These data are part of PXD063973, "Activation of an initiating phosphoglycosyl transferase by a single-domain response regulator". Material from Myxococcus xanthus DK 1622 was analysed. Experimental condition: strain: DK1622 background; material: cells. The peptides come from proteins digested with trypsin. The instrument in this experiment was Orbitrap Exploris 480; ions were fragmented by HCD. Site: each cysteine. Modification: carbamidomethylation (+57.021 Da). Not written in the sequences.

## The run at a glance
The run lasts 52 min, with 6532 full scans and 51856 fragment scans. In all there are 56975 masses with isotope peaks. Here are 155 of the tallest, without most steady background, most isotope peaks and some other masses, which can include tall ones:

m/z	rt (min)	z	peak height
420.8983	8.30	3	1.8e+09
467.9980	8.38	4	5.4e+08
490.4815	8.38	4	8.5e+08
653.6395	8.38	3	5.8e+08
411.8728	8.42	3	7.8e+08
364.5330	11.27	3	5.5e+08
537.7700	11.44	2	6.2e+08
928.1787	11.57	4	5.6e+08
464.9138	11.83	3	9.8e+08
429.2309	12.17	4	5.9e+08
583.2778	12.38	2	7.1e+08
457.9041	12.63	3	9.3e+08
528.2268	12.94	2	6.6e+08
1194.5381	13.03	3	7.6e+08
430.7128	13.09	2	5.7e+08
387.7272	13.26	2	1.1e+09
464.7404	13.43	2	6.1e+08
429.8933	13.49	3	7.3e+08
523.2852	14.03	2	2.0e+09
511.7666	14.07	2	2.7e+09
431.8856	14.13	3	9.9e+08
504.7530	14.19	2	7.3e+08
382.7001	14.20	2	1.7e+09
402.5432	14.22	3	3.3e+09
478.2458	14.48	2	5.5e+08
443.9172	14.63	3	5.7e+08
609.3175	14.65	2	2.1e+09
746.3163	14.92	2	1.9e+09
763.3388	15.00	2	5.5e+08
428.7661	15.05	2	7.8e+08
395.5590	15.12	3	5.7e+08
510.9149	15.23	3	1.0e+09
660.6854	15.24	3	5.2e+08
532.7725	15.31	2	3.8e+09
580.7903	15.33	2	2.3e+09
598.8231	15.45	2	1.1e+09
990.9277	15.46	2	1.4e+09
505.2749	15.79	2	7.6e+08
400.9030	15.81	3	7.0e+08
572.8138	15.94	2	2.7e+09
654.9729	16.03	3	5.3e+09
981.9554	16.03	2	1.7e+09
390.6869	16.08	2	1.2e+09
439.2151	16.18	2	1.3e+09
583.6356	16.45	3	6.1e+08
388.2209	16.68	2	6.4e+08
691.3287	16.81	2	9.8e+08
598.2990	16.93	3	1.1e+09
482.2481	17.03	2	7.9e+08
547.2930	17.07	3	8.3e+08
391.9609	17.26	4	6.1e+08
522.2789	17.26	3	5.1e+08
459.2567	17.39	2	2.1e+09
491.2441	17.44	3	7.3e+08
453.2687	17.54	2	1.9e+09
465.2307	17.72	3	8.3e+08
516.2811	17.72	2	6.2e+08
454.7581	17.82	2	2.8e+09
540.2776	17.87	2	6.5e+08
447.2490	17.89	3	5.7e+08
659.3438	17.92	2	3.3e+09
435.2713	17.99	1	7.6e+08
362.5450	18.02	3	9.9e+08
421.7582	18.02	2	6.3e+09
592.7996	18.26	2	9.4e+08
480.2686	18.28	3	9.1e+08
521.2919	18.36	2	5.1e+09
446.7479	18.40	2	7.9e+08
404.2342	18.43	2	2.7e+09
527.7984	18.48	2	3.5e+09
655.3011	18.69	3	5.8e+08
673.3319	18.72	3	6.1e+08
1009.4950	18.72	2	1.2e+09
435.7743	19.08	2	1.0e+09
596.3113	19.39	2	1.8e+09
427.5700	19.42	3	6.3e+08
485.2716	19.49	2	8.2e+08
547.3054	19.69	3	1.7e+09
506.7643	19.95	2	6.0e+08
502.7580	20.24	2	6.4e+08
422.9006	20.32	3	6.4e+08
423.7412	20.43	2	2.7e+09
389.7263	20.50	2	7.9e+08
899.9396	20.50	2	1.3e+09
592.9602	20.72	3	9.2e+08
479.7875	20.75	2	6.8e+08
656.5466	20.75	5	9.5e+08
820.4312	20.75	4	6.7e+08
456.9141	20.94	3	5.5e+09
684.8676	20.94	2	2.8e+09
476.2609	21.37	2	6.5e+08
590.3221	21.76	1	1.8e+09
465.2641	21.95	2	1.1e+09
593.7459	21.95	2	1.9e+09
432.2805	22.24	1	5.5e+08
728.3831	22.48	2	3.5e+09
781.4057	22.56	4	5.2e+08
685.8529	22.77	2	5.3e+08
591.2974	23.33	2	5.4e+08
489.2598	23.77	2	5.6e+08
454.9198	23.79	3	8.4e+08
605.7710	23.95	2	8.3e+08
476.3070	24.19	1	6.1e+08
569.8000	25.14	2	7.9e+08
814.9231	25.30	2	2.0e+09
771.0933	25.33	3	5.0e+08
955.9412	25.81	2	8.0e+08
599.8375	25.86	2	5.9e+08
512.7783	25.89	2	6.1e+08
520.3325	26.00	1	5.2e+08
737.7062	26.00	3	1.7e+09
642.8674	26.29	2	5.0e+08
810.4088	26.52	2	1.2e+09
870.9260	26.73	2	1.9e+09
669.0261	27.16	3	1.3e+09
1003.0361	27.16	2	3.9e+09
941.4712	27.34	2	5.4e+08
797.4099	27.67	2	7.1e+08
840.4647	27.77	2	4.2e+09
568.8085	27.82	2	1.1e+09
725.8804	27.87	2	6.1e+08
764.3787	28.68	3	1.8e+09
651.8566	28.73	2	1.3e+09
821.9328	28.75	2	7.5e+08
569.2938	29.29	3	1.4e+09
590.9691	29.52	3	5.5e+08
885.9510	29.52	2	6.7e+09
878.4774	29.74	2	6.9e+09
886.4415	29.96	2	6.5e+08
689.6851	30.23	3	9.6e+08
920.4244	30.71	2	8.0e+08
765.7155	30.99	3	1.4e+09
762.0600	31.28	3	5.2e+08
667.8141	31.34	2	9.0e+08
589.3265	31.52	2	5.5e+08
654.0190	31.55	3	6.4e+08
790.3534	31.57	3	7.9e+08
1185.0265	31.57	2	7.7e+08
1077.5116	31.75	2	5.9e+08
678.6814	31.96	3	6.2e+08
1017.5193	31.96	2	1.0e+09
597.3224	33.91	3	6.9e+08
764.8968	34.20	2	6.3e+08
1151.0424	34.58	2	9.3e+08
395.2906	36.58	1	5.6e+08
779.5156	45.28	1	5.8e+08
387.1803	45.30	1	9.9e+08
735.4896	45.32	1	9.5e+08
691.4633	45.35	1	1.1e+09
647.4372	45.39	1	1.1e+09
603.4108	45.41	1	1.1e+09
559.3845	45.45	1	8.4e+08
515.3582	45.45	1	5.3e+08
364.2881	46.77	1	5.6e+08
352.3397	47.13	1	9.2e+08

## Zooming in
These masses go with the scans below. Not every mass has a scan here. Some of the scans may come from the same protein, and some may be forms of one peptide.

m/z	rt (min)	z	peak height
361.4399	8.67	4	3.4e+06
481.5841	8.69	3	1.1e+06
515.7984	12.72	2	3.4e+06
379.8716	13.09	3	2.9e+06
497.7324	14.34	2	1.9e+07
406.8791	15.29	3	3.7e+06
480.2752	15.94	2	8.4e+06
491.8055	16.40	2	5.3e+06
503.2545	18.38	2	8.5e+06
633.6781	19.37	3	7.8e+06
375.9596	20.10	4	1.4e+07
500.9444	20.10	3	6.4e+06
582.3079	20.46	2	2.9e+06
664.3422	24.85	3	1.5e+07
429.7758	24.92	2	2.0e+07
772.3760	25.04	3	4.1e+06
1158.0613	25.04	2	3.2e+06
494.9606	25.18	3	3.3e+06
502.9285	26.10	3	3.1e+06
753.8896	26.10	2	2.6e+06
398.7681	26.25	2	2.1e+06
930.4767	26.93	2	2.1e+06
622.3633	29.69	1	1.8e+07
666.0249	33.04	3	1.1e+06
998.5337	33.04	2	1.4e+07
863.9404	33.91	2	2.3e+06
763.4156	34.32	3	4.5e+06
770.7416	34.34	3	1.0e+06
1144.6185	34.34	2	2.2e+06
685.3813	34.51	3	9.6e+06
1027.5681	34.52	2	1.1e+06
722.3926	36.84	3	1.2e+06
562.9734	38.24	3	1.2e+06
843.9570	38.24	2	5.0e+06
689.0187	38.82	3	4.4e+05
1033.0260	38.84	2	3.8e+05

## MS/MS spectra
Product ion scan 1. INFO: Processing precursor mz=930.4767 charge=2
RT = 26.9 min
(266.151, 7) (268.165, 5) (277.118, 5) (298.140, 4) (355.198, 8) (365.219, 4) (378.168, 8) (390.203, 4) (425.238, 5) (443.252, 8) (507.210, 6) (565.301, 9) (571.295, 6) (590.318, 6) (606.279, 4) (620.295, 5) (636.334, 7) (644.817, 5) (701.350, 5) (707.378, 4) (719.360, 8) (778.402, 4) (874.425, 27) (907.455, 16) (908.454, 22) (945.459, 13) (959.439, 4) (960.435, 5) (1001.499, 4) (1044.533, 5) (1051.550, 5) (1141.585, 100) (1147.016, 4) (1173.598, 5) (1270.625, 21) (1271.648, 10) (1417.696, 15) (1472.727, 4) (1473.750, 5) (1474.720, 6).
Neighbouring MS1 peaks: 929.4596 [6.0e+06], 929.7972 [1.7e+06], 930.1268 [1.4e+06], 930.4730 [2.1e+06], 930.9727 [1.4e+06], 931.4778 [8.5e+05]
ID: LVTEFEPVAPVEASESR
Est. probability: 90%
Assignments: 874.425 (y8), 945.459 (y9), 1044.533 (y10), 1141.585 (y11), 571.295 (y11^2), 1270.625 (y12), 1417.696 (y13), 443.252 (b4), 590.318 (b5), 719.360 (b6), 425.238 (b4-H2O), 701.350 (b6-H2O), 268.165 (int(PVA)), 277.118 (int(EF)), 365.219 (int(PVAP)), 378.168 (int(TEF)), 507.210 (int(TEFE))

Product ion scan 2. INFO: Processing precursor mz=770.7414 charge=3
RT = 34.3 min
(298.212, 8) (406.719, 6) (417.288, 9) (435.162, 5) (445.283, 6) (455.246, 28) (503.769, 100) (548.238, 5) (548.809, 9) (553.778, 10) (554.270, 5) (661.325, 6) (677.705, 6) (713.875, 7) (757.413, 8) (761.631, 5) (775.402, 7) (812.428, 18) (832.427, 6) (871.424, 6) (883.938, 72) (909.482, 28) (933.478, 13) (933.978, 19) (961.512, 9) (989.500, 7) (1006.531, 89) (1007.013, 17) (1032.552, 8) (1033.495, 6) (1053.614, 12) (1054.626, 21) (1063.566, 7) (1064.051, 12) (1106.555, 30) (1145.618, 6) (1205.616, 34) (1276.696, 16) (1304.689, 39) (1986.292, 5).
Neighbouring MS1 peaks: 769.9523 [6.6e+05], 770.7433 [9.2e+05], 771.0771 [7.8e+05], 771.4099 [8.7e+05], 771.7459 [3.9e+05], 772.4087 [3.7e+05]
ID: LALFVPEDAGAVVPPPTNPVER with a sodium ion in place of a proton (+21.982 Da); the site is not settled
Est. probability: 40%
Assignments: 812.428 (y7), 406.719 (y7^2), 909.482 (y8), 455.246 (y8^2), 1006.531 (y9), 503.769 (y9^2), 883.938 (y17^2), 933.478 (y18^2), 1007.013 (y19^2), 1063.566 (y20^2), 298.212 (b3), 445.283 (b4), 1106.555 (b11), 1205.616 (b12), 1304.689 (b13), 989.500 (y9-NH3), 417.288 (a4), 1276.696 (a13), 933.978 (y18^2+i)

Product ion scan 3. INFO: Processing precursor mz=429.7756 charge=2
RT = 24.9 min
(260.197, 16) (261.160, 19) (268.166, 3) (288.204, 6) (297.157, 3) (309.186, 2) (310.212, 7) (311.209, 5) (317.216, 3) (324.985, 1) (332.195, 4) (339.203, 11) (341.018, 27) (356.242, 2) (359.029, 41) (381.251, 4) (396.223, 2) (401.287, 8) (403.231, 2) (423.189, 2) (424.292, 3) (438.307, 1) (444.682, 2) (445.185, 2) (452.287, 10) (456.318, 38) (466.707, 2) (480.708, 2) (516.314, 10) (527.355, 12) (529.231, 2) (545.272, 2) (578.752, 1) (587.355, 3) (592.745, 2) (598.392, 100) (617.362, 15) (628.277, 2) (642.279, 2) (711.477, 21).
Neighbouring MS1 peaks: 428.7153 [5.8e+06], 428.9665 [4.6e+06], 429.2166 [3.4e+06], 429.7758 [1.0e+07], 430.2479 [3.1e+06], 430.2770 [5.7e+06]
ID: FLAAPVLK
Est. probability: 99%
Assignments: 260.197 (y2), 456.318 (y4), 527.355 (y5), 598.392 (y6), 711.477 (y7), 356.242 (y7^2), 261.160 (b2), 332.195 (b3), 403.231 (b4), 438.307 (y4-H2O), 268.166 (int(APV)), 310.212 (int(PVL)), 339.203 (int(AAPV)), 381.251 (int(APVL))

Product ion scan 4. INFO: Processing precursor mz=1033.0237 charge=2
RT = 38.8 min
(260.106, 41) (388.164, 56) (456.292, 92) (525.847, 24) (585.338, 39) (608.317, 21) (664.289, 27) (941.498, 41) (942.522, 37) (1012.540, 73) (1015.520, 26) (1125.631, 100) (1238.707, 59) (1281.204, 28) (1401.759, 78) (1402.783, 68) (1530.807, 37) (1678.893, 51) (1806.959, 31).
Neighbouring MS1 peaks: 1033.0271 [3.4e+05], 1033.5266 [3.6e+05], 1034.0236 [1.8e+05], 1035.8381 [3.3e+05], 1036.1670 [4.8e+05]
ID: MQQFEYIIANELEPLAR
Est. probability: 99%
Assignments: 456.292 (y4), 585.338 (y5), 941.498 (y8), 1012.540 (y9), 1125.631 (y10), 1238.707 (y11), 1401.759 (y12), 1530.807 (y13), 260.106 (b2), 388.164 (b3)

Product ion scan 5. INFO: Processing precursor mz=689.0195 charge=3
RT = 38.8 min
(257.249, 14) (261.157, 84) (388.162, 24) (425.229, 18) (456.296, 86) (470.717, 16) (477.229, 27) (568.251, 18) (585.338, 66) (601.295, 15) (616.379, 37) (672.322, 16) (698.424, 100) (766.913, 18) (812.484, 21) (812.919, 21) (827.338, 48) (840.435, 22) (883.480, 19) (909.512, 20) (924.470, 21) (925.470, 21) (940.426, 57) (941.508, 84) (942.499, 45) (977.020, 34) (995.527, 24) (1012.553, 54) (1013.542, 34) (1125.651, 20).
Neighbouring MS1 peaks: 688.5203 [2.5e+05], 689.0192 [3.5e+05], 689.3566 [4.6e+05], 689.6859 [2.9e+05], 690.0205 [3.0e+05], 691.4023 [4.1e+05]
Same neutral mass as scan 4, in a different charge state and at about the same time. The peaks in common include that scan's b3, y4, y5, y8 and y9.
ID: MQQFEYIIANELEPLAR
Est. probability: 99%
Assignments: 456.296 (y4), 585.338 (y5), 698.424 (y6), 941.508 (y8), 1012.553 (y9), 388.162 (b3), 827.338 (b6), 940.426 (b7), 924.470 (y8-NH3), 995.527 (y9-NH3), 925.470 (y8-NH3+i)

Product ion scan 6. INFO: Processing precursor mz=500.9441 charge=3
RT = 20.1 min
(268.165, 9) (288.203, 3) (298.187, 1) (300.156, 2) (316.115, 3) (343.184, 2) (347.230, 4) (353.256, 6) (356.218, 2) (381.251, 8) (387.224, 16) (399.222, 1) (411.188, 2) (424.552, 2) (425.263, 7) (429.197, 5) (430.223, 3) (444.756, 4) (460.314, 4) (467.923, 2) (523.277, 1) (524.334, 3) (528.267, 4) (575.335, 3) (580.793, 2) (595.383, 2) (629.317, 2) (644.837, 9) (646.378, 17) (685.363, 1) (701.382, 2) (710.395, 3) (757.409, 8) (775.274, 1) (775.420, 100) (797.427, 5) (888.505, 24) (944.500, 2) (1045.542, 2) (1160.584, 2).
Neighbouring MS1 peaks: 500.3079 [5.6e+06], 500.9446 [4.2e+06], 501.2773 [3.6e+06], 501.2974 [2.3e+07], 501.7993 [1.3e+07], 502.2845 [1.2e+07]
ID: VLKDTFSDAVHLR
Est. probability: 99%
Assignments: 288.203 (y2), 425.263 (y3), 524.334 (y4), 298.187 (y5^2), 710.395 (y6), 797.427 (y7), 399.222 (y7^2), 944.500 (y8), 1045.542 (y9), 523.277 (y9^2), 1160.584 (y10), 580.793 (y10^2), 644.837 (y11^2), 701.382 (y12^2), 467.923 (y12^3)
Probable co-eluting peptide: IIEADLVTK [z=2] - 347.230 (y3), 356.218 (b3), 460.314 (y4), 646.378 (y6), 775.420 (y7), 888.505 (y8)

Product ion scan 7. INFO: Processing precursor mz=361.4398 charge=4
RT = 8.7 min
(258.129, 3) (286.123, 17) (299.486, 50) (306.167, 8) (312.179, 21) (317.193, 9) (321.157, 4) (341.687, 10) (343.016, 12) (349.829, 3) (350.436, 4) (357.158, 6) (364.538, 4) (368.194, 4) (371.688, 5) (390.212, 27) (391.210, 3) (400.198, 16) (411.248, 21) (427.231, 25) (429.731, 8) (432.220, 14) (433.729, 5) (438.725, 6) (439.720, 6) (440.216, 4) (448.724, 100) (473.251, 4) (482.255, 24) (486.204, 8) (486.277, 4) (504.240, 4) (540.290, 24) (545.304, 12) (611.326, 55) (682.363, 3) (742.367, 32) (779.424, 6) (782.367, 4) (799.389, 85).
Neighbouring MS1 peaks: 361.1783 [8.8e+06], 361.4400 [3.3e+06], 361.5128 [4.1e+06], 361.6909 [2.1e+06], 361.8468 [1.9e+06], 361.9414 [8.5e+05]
ID: YSTKPSPHLDAAR
Est. probability: 99%
Assignments: 317.193 (y3), 432.220 (y4), 545.304 (y5), 682.363 (y6), 341.687 (y6^2), 779.424 (y7), 390.212 (y7^2), 433.729 (y8^2), 482.255 (y9^2), 364.538 (y10^3), 427.231 (y12^3), 473.251 (y9-H2O^2)

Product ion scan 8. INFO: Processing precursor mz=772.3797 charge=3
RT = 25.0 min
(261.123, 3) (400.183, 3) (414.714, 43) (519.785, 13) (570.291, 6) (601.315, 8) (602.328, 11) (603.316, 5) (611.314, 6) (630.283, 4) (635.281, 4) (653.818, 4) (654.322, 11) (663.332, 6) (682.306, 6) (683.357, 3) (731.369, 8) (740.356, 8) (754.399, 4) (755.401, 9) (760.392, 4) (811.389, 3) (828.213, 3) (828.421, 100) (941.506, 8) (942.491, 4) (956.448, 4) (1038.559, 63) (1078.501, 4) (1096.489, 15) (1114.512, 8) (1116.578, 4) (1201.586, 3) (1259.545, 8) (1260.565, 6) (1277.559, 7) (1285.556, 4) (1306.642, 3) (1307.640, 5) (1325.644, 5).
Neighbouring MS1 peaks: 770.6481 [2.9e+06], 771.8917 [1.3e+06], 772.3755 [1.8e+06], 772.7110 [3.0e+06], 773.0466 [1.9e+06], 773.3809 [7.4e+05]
ID: ATQNPVESEGTYPLPEAQLDR
Est. probability: 90%
Assignments: 602.328 (y5), 731.369 (y6), 828.421 (y7), 414.714 (y7^2), 941.506 (y8), 1038.559 (y9), 519.785 (y9^2), 601.315 (y10^2), 611.314 (b6), 740.356 (b7), 1114.512 (b11), 1277.559 (b12), 811.389 (y7-NH3), 1096.489 (b11-H2O), 1259.545 (b12-H2O), 261.123 (int(YP))

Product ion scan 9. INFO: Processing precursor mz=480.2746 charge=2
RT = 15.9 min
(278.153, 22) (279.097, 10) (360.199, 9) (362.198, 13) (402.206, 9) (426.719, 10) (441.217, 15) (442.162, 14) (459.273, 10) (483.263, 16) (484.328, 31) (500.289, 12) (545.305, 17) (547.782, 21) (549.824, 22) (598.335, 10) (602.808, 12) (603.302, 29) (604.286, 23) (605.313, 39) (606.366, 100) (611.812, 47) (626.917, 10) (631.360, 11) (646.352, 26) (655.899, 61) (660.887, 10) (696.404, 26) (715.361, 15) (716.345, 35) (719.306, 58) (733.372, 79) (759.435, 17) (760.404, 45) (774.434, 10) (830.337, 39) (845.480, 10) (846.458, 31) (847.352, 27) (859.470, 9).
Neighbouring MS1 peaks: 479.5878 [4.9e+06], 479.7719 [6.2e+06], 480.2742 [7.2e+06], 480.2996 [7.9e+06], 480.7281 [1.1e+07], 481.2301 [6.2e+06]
ID: LLQSELEK
Est. probability: 90%
Assignments: 605.313 (y5), 733.372 (y6), 846.458 (y7), 715.361 (y6-H2O), 716.345 (y6-NH3)

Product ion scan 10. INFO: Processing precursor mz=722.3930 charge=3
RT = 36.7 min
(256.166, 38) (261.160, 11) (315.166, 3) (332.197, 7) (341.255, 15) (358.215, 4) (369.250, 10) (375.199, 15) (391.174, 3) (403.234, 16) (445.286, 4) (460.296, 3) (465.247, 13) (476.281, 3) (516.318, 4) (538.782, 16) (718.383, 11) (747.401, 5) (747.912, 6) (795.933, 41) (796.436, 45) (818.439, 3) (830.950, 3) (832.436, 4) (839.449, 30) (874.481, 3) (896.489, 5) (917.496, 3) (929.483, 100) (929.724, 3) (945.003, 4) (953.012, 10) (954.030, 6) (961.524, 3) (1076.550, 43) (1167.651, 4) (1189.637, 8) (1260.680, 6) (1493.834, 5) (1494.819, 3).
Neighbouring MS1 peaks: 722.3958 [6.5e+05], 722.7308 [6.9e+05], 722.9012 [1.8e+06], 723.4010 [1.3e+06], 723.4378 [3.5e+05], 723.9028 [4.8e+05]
ID: FLNISPPSAAHLVNEVLTSR
Est. probability: 90%
Assignments: 476.281 (y4), 818.439 (y7), 917.496 (y8), 1167.651 (y10), 1493.834 (y14), 747.401 (y14^2), 795.933 (y15^2), 839.449 (y16^2), 953.012 (y18^2), 261.160 (b2), 375.199 (b3), 830.950 (y16-NH3^2), 315.166 (int(NIS)), 796.436 (y15^2+i)
Probable co-eluting peptide: LAAIFPNPFGIER [z=2] - 256.166 (b3), 369.250 (b4), 516.318 (b5), 718.383 (y6), 832.436 (y7), 929.483 (y8), 1076.550 (y9), 1189.637 (y10), 1260.680 (y11)

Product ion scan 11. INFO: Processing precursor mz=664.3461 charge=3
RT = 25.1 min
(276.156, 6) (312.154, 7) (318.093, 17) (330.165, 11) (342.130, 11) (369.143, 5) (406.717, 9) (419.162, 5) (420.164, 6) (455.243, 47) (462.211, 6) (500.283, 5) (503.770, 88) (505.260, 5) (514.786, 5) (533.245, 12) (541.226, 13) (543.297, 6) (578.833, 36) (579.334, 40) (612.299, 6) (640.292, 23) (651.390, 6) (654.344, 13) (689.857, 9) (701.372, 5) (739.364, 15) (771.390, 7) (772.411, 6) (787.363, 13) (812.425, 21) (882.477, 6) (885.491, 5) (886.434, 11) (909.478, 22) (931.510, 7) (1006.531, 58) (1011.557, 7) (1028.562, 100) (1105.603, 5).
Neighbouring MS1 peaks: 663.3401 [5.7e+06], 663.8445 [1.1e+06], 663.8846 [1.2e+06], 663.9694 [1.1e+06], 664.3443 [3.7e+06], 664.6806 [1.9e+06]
ID: FVPEDAGAVVPPPTNPVER
Est. probability: 90%
Assignments: 500.283 (y4), 812.425 (y7), 406.717 (y7^2), 909.478 (y8), 455.243 (y8^2), 1006.531 (y9), 503.770 (y9^2), 1105.603 (y10), 787.363 (b8), 886.434 (b9), 342.130 (int(PED)), 541.226 (int(PEDAGA))

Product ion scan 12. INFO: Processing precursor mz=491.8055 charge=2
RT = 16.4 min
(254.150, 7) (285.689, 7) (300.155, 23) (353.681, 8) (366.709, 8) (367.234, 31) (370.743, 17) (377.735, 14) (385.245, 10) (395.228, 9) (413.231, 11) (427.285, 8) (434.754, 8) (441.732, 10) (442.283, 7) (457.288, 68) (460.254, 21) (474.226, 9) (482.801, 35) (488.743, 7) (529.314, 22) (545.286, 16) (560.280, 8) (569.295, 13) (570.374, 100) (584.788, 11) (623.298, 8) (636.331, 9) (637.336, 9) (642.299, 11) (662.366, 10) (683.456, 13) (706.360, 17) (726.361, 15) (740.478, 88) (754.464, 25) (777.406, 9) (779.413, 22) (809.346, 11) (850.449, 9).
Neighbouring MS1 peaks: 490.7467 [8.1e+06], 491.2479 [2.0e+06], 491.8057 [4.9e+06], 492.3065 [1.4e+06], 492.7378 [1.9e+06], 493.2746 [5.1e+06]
ID: ELGIIGRPK
Est. probability: 99%
Assignments: 457.288 (y4), 570.374 (y5), 285.689 (y5^2), 683.456 (y6), 740.478 (y7), 370.743 (y7^2), 427.285 (y8^2), 300.155 (b3), 395.228 (b4-H2O), 482.801 (prec-H2O^2)

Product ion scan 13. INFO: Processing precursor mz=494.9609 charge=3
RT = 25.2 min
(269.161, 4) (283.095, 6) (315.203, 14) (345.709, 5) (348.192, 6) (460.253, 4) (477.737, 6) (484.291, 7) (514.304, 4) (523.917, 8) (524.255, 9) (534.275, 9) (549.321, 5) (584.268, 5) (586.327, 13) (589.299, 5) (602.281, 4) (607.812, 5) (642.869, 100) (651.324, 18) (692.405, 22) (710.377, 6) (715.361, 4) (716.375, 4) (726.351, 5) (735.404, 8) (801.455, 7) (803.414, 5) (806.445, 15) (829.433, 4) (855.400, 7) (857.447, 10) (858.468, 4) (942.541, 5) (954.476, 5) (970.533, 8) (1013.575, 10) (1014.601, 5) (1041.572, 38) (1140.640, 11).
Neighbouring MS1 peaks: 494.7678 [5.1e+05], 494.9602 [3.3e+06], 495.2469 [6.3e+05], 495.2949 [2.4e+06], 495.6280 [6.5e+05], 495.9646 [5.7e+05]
ID: VVLVRDPEFLAPK
Est. probability: 90%
Assignments: 315.203 (y3), 801.455 (y7), 586.327 (y10^2), 642.869 (y11^2), 692.405 (y12^2), 484.291 (int(LVRD))

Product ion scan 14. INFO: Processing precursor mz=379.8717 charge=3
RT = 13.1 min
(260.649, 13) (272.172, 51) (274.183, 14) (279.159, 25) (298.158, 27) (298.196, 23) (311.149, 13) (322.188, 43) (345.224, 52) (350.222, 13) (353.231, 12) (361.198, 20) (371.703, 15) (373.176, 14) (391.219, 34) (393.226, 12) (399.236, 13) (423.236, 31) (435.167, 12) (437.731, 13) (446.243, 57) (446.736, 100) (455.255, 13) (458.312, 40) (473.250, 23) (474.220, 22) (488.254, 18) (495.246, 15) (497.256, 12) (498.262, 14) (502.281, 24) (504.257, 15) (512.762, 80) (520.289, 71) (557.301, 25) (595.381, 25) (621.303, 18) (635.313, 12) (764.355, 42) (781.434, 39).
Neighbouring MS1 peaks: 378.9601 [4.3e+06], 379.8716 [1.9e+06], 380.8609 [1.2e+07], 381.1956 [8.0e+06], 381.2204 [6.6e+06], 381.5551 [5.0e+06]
ID: LDQGEHIIGR
Est. probability: 99%
Assignments: 345.224 (y3), 458.312 (y4), 781.434 (y7), 391.219 (y7^2), 512.762 (y9^2), 446.243 (y8-H2O^2), 446.736 (y8-NH3^2), 473.250 (b9-H2O^2)
Probable co-eluting peptide: FTKEDPTFR [z=3] - 322.188 (y2), 423.236 (y3), 520.289 (y4), 635.313 (y5), 764.355 (y6)

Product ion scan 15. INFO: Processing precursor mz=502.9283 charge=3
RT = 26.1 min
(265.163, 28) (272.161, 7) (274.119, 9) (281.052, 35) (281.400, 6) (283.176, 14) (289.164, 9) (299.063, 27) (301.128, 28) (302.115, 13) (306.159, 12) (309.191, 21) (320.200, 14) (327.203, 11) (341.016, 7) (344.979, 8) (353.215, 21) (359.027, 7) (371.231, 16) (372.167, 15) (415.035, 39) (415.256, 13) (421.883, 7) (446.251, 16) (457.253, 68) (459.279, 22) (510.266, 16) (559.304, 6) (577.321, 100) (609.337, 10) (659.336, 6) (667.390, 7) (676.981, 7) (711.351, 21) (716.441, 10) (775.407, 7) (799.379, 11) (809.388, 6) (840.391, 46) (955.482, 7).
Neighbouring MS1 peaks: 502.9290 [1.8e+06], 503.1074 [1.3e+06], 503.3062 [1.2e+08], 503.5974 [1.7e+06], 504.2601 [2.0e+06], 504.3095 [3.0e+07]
ID: RVSNPIEYIEMR
Est. probability: 90%
Assignments: 306.159 (y2), 711.351 (y5), 840.391 (y6), 457.253 (b4), 667.390 (b6)

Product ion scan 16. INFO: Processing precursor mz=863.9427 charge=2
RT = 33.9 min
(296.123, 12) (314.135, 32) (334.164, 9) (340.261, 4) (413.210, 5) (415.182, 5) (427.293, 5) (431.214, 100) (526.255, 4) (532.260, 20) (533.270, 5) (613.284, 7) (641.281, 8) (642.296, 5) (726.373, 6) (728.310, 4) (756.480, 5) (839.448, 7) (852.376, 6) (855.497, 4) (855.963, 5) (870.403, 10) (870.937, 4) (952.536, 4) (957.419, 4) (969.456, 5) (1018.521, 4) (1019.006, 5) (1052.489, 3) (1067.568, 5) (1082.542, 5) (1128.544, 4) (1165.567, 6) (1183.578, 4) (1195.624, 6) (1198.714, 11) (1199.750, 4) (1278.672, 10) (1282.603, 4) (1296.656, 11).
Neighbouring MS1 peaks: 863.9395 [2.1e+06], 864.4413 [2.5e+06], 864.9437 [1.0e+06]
ID: LLLSPDAELDGATPTDV
Est. probability: 99%
Assignments: 334.164 (y3), 431.214 (y4), 532.260 (y5), 340.261 (b3), 427.293 (b4), 839.448 (b8), 952.536 (b9), 1067.568 (b10), 1195.624 (b12), 1296.656 (b13), 413.210 (y4-H2O), 1278.672 (b13-H2O), 296.123 (int(PTD-H2O)), 314.135 (int(PTD)), 415.182 (int(ELDG)), 526.255 (int(PDAEL)), 641.281 (int(PDAELD))

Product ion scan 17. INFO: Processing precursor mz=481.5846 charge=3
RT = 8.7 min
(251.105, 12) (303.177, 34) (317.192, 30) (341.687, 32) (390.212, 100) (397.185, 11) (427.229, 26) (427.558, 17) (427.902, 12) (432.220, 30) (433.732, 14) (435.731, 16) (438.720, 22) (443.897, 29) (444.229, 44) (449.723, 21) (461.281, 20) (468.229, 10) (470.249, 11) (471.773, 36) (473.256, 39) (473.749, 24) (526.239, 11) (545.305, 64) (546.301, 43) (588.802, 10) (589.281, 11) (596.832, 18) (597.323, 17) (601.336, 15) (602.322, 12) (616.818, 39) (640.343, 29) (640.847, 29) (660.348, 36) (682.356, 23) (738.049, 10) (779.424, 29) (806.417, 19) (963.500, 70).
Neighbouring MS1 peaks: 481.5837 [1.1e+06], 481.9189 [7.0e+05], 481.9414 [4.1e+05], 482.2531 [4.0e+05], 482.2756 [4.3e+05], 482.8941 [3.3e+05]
Same neutral mass as scan 7, in a different charge state and at about the same time. Shared peaks include scan 7's y4, y5, y6, y6^2, y7, y7^2, y8^2 and y12^3.
ID: YSTKPSPHLDAAR
Est. probability: 99%
Assignments: 317.192 (y3), 432.220 (y4), 545.305 (y5), 682.356 (y6), 341.687 (y6^2), 779.424 (y7), 390.212 (y7^2), 433.732 (y8^2), 963.500 (y9), 546.301 (y10^2), 596.832 (y11^2), 640.343 (y12^2), 427.229 (y12^3), 251.105 (b2), 449.723 (b8^2), 473.256 (y9-H2O^2), 473.749 (y9-NH3^2), 640.847 (y12^2+i)

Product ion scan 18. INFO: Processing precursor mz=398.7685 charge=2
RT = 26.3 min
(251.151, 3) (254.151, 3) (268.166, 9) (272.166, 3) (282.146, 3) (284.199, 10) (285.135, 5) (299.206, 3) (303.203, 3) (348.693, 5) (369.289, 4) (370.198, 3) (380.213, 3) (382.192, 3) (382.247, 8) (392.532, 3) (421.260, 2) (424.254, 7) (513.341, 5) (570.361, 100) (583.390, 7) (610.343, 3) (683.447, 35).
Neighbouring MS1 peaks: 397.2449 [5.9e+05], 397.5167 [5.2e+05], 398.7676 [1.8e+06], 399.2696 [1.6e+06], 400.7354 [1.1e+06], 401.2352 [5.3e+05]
ID: LLGLPVGK
Est. probability: 98%
Assignments: 303.203 (y3), 513.341 (y5), 570.361 (y6), 683.447 (y7), 284.199 (b3), 382.247 (y4-H2O), 254.151 (int(PVG)), 268.166 (int(GLP))

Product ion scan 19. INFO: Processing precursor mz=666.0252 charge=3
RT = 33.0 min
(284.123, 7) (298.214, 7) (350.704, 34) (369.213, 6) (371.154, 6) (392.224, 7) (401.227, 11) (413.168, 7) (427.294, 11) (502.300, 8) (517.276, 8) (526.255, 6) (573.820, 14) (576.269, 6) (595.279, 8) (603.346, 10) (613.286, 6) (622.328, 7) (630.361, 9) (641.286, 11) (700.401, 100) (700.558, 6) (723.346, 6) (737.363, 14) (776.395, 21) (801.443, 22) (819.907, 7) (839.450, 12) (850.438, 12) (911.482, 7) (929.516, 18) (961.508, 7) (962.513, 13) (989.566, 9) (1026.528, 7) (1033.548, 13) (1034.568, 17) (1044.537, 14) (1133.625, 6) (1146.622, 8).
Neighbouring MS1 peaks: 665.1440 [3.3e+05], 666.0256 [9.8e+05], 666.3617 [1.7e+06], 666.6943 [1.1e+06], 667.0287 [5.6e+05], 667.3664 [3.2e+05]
Relative to scan 16, this peptide measures about 269.18 Da heavier. Shared peaks include scan 16's b4 and b8. Moved by the same mass: scan 16's y3 to 603.346 (y5 here), y4 to 700.401 (y6 here), y5 to 801.443 (y7 here).
ID: LLLSPDAELDGATPTDVLR
Est. probability: 90%
Assignments: 502.300 (y4), 603.346 (y5), 700.401 (y6), 350.704 (y6^2), 801.443 (y7), 401.227 (y7^2), 929.516 (y9), 1044.537 (y10), 427.294 (b4), 839.450 (b8), 392.224 (y7-H2O^2), 1026.528 (y10-H2O), 776.395 (y15-H2O^2), 819.907 (y16-H2O^2), 284.123 (int(PDA)), 413.168 (int(PDAE)), 526.255 (int(PDAEL))

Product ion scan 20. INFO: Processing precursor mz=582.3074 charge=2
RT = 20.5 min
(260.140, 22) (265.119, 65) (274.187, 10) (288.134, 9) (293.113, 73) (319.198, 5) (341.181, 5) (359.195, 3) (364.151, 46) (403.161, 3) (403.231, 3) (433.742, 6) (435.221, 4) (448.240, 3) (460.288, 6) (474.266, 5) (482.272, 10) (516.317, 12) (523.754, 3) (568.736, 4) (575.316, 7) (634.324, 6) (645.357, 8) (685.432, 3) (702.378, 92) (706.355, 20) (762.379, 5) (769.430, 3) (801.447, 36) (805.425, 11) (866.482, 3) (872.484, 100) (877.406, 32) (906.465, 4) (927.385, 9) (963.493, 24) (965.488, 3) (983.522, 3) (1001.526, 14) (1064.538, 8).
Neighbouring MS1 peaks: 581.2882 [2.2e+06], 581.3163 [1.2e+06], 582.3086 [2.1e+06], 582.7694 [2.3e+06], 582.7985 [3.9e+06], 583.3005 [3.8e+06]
ID: VTGTVMDITAR
Est. probability: 90%
Assignments: 460.288 (y4), 575.316 (y5), 706.355 (y6), 805.425 (y7), 906.465 (y8), 963.493 (y9), 1064.538 (y10), 359.195 (b4), 341.181 (b4-H2O)

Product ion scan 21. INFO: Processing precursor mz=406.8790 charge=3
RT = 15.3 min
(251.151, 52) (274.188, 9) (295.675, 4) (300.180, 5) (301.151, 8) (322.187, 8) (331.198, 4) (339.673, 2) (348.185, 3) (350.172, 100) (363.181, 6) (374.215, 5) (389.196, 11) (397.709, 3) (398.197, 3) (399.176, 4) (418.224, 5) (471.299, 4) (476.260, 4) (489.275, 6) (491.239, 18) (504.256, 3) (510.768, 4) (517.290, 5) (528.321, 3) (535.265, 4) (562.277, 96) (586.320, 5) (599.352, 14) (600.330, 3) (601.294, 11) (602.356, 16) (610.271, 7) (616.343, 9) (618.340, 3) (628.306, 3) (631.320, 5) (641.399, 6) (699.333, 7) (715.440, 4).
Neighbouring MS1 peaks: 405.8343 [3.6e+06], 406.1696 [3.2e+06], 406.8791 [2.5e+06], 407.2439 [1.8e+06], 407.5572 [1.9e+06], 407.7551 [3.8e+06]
ID: GRGFVTPDDVR
Est. probability: 90%
Assignments: 274.188 (y2), 601.294 (y5), 301.151 (y5^2), 418.224 (b4), 517.290 (b5), 618.340 (b6), 600.330 (b6-H2O)

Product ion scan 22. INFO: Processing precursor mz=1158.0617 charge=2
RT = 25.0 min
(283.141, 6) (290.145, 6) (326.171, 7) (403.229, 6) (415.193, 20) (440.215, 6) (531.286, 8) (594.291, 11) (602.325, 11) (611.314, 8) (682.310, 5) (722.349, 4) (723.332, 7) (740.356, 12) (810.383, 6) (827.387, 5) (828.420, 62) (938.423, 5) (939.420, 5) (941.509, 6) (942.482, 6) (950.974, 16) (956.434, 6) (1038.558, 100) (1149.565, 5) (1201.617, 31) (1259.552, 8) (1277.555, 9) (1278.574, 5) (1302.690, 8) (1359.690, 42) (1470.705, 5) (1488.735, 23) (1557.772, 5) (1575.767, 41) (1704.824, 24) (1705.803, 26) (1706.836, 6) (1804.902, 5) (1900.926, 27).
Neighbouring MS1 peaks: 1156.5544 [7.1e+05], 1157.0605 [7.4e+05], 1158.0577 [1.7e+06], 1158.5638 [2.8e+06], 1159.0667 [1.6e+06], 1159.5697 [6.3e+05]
The same neutral mass as scan 8, at another charge and at about the same time. Recurring here: that scan's b6, b7, b12, y5, y7, y8 and y9.
ID: ATQNPVESEGTYPLPEAQLDR
Est. probability: 99%
Assignments: 290.145 (y2), 403.229 (y3), 531.286 (y4), 602.325 (y5), 828.420 (y7), 941.509 (y8), 1038.558 (y9), 1201.617 (y10), 1359.690 (y12), 1488.735 (y13), 1575.767 (y14), 1704.824 (y15), 1900.926 (y17), 950.974 (y17^2), 415.193 (b4), 611.314 (b6), 740.356 (b7), 827.387 (b8), 956.434 (b9), 1277.555 (b12), 1470.705 (y13-H2O), 283.141 (b3-H2O), 594.291 (b6-NH3), 722.349 (b7-H2O), 723.332 (b7-NH3), 938.423 (b9-H2O), 1259.552 (b12-H2O), 326.171 (int(PVE)), 440.215 (int(NPVE)), 939.420 (b9-H2O+i)

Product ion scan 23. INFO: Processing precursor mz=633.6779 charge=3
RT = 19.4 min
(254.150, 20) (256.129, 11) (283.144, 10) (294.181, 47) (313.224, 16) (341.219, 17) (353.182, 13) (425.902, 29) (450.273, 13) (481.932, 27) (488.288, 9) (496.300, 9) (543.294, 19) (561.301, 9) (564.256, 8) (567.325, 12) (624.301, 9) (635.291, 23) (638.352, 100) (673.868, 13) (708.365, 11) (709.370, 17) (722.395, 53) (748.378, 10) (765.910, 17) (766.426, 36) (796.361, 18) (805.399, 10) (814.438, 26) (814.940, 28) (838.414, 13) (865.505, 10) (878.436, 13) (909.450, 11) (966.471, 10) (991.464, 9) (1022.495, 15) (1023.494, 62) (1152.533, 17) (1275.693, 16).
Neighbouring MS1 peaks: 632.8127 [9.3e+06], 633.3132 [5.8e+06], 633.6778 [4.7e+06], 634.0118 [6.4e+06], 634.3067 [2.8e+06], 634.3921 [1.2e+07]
ID: LSAPSPAPAGNAVQAAHAIR
Est. probability: 90%
Assignments: 496.300 (y4), 766.426 (y7), 865.505 (y8), 1275.693 (y13), 638.352 (y13^2), 673.868 (y14^2), 722.395 (y15^2), 765.910 (y16^2), 814.438 (y17^2), 543.294 (y17^3), 254.150 (b3-H2O), 256.129 (int(SAP)), 353.182 (int(APSP)), 814.940 (y17^2+i)

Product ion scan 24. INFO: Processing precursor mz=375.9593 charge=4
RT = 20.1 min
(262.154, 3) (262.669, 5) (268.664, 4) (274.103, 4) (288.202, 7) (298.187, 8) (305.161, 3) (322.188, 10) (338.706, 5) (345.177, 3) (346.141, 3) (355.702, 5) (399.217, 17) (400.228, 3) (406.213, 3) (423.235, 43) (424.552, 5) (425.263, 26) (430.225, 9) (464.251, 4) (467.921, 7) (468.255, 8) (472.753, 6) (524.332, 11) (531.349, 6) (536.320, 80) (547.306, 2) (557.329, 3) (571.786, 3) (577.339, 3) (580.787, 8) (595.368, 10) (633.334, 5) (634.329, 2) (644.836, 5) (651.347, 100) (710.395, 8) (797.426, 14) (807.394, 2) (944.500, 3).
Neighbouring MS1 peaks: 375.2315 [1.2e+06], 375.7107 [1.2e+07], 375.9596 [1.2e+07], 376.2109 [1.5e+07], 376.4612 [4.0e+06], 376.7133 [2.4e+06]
The same neutral mass as scan 6, at another charge and at about the same time. The peaks in common include scan 6's y5^2, y6, y7, y7^2, y8, y10^2, y11^2 and y12^3.
ID: VLKDTFSDAVHLR
Est. probability: 99%
Assignments: 288.202 (y2), 425.263 (y3), 524.332 (y4), 262.669 (y4^2), 595.368 (y5), 298.187 (y5^2), 710.395 (y6), 355.702 (y6^2), 797.426 (y7), 399.217 (y7^2), 944.500 (y8), 472.753 (y8^2), 580.787 (y10^2), 644.836 (y11^2), 430.225 (y11^3), 467.921 (y12^3), 557.329 (b5), 571.786 (y10-H2O^2), 274.103 (int(SDA)), 345.177 (int(KDT)), 468.255 (y12^3+i)

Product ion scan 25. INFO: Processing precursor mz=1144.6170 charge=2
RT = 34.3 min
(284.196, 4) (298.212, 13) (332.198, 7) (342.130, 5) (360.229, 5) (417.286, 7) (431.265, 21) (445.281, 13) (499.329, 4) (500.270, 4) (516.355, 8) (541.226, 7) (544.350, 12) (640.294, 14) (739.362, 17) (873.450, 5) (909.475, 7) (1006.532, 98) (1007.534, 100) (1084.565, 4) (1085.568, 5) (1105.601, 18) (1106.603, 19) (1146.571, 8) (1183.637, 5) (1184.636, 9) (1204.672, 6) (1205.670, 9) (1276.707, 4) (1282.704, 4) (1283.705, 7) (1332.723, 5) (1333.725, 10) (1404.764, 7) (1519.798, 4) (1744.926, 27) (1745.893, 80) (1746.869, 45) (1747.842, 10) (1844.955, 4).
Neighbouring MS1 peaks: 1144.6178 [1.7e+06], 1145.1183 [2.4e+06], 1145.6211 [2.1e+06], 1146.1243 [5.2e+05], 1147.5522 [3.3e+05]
Compared with scan 11, this peptide measures about 297.20 Da heavier. Recurring here: scan 11's y8, y9 and y10. Shifted by that mass: scan 11's b8 to 1084.565 (b11 here), b9 to 1183.637 (b12 here).
ID: LALFVPEDAGAVVPPPTNPVER
Est. probability: 90%
Assignments: 909.475 (y8), 1006.532 (y9), 1105.601 (y10), 1204.672 (y11), 1332.723 (y13), 298.212 (b3), 445.281 (b4), 544.350 (b5), 1084.565 (b11), 1183.637 (b12), 1282.704 (b13), 417.286 (a4), 516.355 (a5), 332.198 (int(ALF)), 342.130 (int(PED)), 360.229 (int(LFV)), 431.265 (int(ALFV)), 541.226 (int(PEDAGA)), 1007.534 (y9+i), 1085.568 (b11+i), 1106.603 (y10+i), 1205.670 (y11+i)

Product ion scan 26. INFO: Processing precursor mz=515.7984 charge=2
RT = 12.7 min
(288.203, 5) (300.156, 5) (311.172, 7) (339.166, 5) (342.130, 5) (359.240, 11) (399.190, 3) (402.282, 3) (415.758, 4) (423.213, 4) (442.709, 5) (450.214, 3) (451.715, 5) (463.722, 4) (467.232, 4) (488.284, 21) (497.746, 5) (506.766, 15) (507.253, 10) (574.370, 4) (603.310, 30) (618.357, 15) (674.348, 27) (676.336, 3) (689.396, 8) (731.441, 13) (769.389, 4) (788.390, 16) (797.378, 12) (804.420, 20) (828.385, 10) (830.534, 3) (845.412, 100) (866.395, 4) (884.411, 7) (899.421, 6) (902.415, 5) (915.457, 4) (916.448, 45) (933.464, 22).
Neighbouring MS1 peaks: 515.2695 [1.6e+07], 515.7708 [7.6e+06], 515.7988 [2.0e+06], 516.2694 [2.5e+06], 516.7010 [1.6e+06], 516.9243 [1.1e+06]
ID: EAVLSEVRK
Est. probability: 75%
Assignments: 402.282 (y3), 618.357 (y5), 731.441 (y6), 415.758 (y7^2), 300.156 (b3)
Probable co-eluting peptide: LAGNADEAIR [z=2] - 288.203 (y2), 359.240 (y3), 488.284 (y4), 603.310 (y5), 674.348 (y6), 788.390 (y7), 845.412 (y8), 916.448 (y9)

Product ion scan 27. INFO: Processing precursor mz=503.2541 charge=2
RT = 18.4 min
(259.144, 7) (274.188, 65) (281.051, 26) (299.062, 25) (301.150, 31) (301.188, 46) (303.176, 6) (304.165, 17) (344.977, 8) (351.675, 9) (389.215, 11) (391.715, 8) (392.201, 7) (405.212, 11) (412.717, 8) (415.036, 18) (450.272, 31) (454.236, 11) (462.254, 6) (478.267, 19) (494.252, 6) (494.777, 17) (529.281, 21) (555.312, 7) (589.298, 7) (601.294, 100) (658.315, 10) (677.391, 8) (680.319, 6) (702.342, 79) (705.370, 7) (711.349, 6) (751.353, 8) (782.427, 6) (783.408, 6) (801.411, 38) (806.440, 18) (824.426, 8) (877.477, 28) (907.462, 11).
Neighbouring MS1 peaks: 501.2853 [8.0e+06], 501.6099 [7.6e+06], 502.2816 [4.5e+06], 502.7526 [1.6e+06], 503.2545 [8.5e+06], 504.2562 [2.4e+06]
Relative to scan 21, the neutral mass is about 213.12 Da lighter. Recurring here: that scan's y2, y5 and y5^2. Moved by the same mass: scan 21's b5 to 304.165 (b3 here), b6 to 405.212 (b4 here).
ID: GFVTPDDVR
Est. probability: 98%
Assignments: 274.188 (y2), 389.215 (y3), 601.294 (y5), 301.150 (y5^2), 702.342 (y6), 351.675 (y6^2), 801.411 (y7), 304.165 (b3), 405.212 (b4), 392.201 (y7-H2O^2), 494.252 (prec-H2O^2)

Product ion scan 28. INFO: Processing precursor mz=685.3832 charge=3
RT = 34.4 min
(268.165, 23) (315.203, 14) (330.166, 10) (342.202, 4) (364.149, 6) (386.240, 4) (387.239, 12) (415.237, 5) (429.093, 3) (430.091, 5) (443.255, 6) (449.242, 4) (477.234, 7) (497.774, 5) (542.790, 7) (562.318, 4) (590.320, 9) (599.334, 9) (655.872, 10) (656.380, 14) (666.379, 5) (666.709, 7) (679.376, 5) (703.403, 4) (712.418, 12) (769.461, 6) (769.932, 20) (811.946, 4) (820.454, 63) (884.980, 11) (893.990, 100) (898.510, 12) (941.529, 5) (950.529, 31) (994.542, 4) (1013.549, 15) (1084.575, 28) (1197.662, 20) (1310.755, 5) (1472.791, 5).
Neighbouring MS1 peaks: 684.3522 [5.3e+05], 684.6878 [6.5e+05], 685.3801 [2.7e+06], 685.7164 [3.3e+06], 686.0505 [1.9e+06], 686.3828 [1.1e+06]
ID: GPIFTDLLLADEINRAPAK
Est. probability: 99%
Assignments: 315.203 (y3), 386.240 (y4), 656.380 (y6), 769.461 (y7), 898.510 (y8), 1013.549 (y9), 1084.575 (y10), 542.790 (y10^2), 1197.662 (y11), 599.334 (y11^2), 1310.755 (y12), 655.872 (y12^2), 712.418 (y13^2), 769.932 (y14^2), 820.454 (y15^2), 893.990 (y16^2), 950.529 (y17^2), 666.379 (y18^3), 268.165 (b3), 415.237 (b4), 811.946 (y15-NH3^2), 884.980 (y16-H2O^2), 941.529 (y17-H2O^2), 387.239 (a4), 679.376 (prec-H2O^3), 330.166 (int(TDL)), 342.202 (int(DLL)), 364.149 (int(FTD)), 477.234 (int(IFTD)), 666.709 (y18^3+i)

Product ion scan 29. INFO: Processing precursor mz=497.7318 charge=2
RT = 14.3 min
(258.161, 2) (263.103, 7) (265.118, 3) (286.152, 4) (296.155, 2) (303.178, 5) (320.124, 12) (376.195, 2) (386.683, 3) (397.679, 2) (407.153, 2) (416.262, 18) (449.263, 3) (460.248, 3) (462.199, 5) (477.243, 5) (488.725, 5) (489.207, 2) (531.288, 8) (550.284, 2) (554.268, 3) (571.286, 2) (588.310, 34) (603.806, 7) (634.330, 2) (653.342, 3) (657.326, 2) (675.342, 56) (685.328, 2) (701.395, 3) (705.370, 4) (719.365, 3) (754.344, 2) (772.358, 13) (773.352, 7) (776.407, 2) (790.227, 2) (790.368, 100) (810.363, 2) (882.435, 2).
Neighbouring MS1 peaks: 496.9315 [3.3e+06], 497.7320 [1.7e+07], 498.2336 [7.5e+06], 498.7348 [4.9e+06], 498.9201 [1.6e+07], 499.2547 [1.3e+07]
ID: GFDSGDLQR
Est. probability: 99%
Assignments: 303.178 (y2), 416.262 (y3), 531.288 (y4), 588.310 (y5), 675.342 (y6), 790.368 (y7), 320.124 (b3), 407.153 (b4), 286.152 (y2-NH3), 571.286 (y5-NH3), 657.326 (y6-H2O), 772.358 (y7-H2O), 386.683 (y7-H2O^2), 488.725 (prec-H2O^2), 263.103 (int(FD))

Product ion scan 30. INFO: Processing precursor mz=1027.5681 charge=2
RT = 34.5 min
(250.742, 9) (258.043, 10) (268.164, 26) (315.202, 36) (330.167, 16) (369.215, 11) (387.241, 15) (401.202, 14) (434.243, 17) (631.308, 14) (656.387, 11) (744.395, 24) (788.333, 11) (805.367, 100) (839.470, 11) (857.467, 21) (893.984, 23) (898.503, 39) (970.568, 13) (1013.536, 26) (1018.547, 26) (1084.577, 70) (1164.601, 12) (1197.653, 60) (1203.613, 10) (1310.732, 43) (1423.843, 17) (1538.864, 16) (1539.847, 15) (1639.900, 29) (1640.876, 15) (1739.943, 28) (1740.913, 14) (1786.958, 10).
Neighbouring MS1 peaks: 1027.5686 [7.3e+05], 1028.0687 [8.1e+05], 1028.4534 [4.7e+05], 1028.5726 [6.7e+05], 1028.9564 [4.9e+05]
The same neutral mass as scan 28, at another charge and at about the same time. The peaks in common include scan 28's y3, y6, y8, y9, y10, y11, y12 and y16^2.
ID: GPIFTDLLLADEINRAPAK
Est. probability: 99%
Assignments: 315.202 (y3), 656.387 (y6), 898.503 (y8), 1013.536 (y9), 1084.577 (y10), 1197.653 (y11), 1310.732 (y12), 1423.843 (y13), 1538.864 (y14), 1639.900 (y15), 1786.958 (y16), 893.984 (y16^2), 268.164 (b3), 631.308 (b6), 744.395 (b7), 857.467 (b8), 970.568 (b9), 1739.943 (b16), 369.215 (y4-NH3), 839.470 (b8-H2O), 1018.547 (prec-H2O^2), 330.167 (int(TDL))

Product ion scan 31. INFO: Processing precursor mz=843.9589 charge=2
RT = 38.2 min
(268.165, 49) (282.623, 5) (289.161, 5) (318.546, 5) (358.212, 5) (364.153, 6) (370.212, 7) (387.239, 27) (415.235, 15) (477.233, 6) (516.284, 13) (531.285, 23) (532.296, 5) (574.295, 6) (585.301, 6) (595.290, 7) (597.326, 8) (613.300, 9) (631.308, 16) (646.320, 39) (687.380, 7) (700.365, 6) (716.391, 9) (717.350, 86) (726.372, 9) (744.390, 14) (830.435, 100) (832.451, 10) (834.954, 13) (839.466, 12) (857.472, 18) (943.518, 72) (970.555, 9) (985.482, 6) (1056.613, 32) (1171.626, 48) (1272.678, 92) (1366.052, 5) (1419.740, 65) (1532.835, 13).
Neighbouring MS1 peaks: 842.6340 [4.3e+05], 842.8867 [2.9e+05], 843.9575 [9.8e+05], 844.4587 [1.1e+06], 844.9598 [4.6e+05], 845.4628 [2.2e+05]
Relative to scan 30, the neutral mass is about 367.22 Da lighter. Recurring here: scan 30's b3, b6, b7, b8 and b9. Moved by the same mass: scan 30's y6 to 289.161 (y2 here), y8 to 531.285 (y4 here), y9 to 646.320 (y5 here), y10 to 717.350 (y6 here), y11 to 830.435 (y7 here).
ID: GPIFTDLLLADEINR
Est. probability: 99%
Assignments: 289.161 (y2), 531.285 (y4), 646.320 (y5), 717.350 (y6), 830.435 (y7), 943.518 (y8), 1056.613 (y9), 1171.626 (y10), 1272.678 (y11), 1419.740 (y12), 1532.835 (y13), 268.165 (b3), 415.235 (b4), 516.284 (b5), 631.308 (b6), 744.390 (b7), 857.472 (b8), 970.555 (b9), 613.300 (b6-H2O), 726.372 (b7-H2O), 839.466 (b8-H2O), 387.239 (a4), 716.391 (a7), 834.954 (prec-H2O^2), 358.212 (int(PIF)), 477.233 (int(IFTD))

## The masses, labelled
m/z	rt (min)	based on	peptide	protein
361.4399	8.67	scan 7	YSTKPSPHLDAAR	Terpene synthase (Q1CYZ7)
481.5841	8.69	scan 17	YSTKPSPHLDAAR	Terpene synthase (Q1CYZ7)
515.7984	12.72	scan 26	EAVLSEVRK (uncertain)	Transcriptional regulator (Q1D9H8), if the peptide is right
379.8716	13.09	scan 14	LDQGEHIIGR	histidine kinase (Q1DDT1)
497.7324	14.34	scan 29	GFDSGDLQR	Transcriptional regulator (Q1D9H8)
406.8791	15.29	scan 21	GRGFVTPDDVR	Transcriptional regulator (Q1D9H8)
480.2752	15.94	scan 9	LLQSELEK	holA
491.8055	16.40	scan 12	ELGIIGRPK	Terpene synthase (Q1CYZ7)
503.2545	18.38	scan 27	GFVTPDDVR	Transcriptional regulator (Q1D9H8)
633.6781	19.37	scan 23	LSAPSPAPAGNAVQAAHAIR	Transcriptional regulator (Q1D9H8)
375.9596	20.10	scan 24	VLKDTFSDAVHLR	Terpene synthase (Q1CYZ7)
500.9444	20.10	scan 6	VLKDTFSDAVHLR	Terpene synthase (Q1CYZ7)
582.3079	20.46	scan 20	VTGTVMDITAR	histidine kinase (Q1DDT1)
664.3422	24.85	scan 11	FVPEDAGAVVPPPTNPVER	Terpene synthase (Q1CYZ7)
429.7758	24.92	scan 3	FLAAPVLK	Transcriptional regulator (Q1D9H8)
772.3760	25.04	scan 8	ATQNPVESEGTYPLPEAQLDR	Transcriptional regulator (Q1D9H8)
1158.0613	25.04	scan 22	ATQNPVESEGTYPLPEAQLDR	Transcriptional regulator (Q1D9H8)
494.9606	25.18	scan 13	VVLVRDPEFLAPK	holA
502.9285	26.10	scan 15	RVSNPIEYIEMR	Terpene synthase (Q1CYZ7)
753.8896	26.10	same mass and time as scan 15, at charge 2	RVSNPIEYIEMR	Terpene synthase (Q1CYZ7)
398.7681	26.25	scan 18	LLGLPVGK	histidine kinase (Q1DDT1)
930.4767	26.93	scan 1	LVTEFEPVAPVEASESR	histidine kinase (Q1DDT1)
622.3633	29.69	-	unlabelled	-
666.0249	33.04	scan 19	LLLSPDAELDGATPTDVLR	Transcriptional regulator (Q1D9H8)
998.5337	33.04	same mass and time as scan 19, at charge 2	LLLSPDAELDGATPTDVLR	Transcriptional regulator (Q1D9H8)
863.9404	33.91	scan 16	LLLSPDAELDGATPTDV	Transcriptional regulator (Q1D9H8)
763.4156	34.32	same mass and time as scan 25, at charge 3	LALFVPEDAGAVVPPPTNPVER	Terpene synthase (Q1CYZ7)
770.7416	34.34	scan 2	LALFVPEDAGAVVPPPTNPVER with a sodium ion in place of a proton (+21.982 Da); the site is not settled (only a guess)	Terpene synthase (Q1CYZ7), if the peptide is right
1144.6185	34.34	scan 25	LALFVPEDAGAVVPPPTNPVER	Terpene synthase (Q1CYZ7)
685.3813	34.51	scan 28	GPIFTDLLLADEINRAPAK	Transcriptional regulator (Q1D9H8)
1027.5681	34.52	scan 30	GPIFTDLLLADEINRAPAK	Transcriptional regulator (Q1D9H8)
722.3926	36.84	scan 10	FLNISPPSAAHLVNEVLTSR	Terpene synthase (Q1CYZ7)
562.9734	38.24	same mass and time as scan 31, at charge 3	GPIFTDLLLADEINR	Transcriptional regulator (Q1D9H8)
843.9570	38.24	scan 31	GPIFTDLLLADEINR	Transcriptional regulator (Q1D9H8)
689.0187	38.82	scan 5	MQQFEYIIANELEPLAR	Terpene synthase (Q1CYZ7)
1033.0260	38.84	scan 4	MQQFEYIIANELEPLAR	Terpene synthase (Q1CYZ7)

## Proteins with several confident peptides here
- Scans 1, 14, 18 and 20: 4 peptides of histidine kinase (MXAN_0931, Q1DDT1). These scans cover residues 66-75, 185-192, 259-269 and 510-526 of its 777 residues.
- Scans 3, 8, 16, 19, 21, 22, 23, 27, 28, 29, 30 and 31: 10 peptides of Transcriptional regulator (MXAN_2475, Q1D9H8). These scans cover residues 5-24, 112-130, 161-181, 206-214, 283-301 and 304-322 of its 332 residues. Scan 26 may belong here too.
- Scans 4, 5, 6, 7, 10, 11, 12, 15, 17, 24 and 25: 8 peptides of Terpene synthase (MXAN_6247, Q1CYZ7). These scans cover residues 40-48, 183-194, 227-239, 265-284, 397-409, 497-518 and 663-679 of its 755 residues. Scan 2 may belong here too.
- Scans 9 and 13: 2 peptides of DNA-directed DNA polymerase (holA, Q1D8K5). These scans cover residues 78-90 and 265-272 of its 444 residues.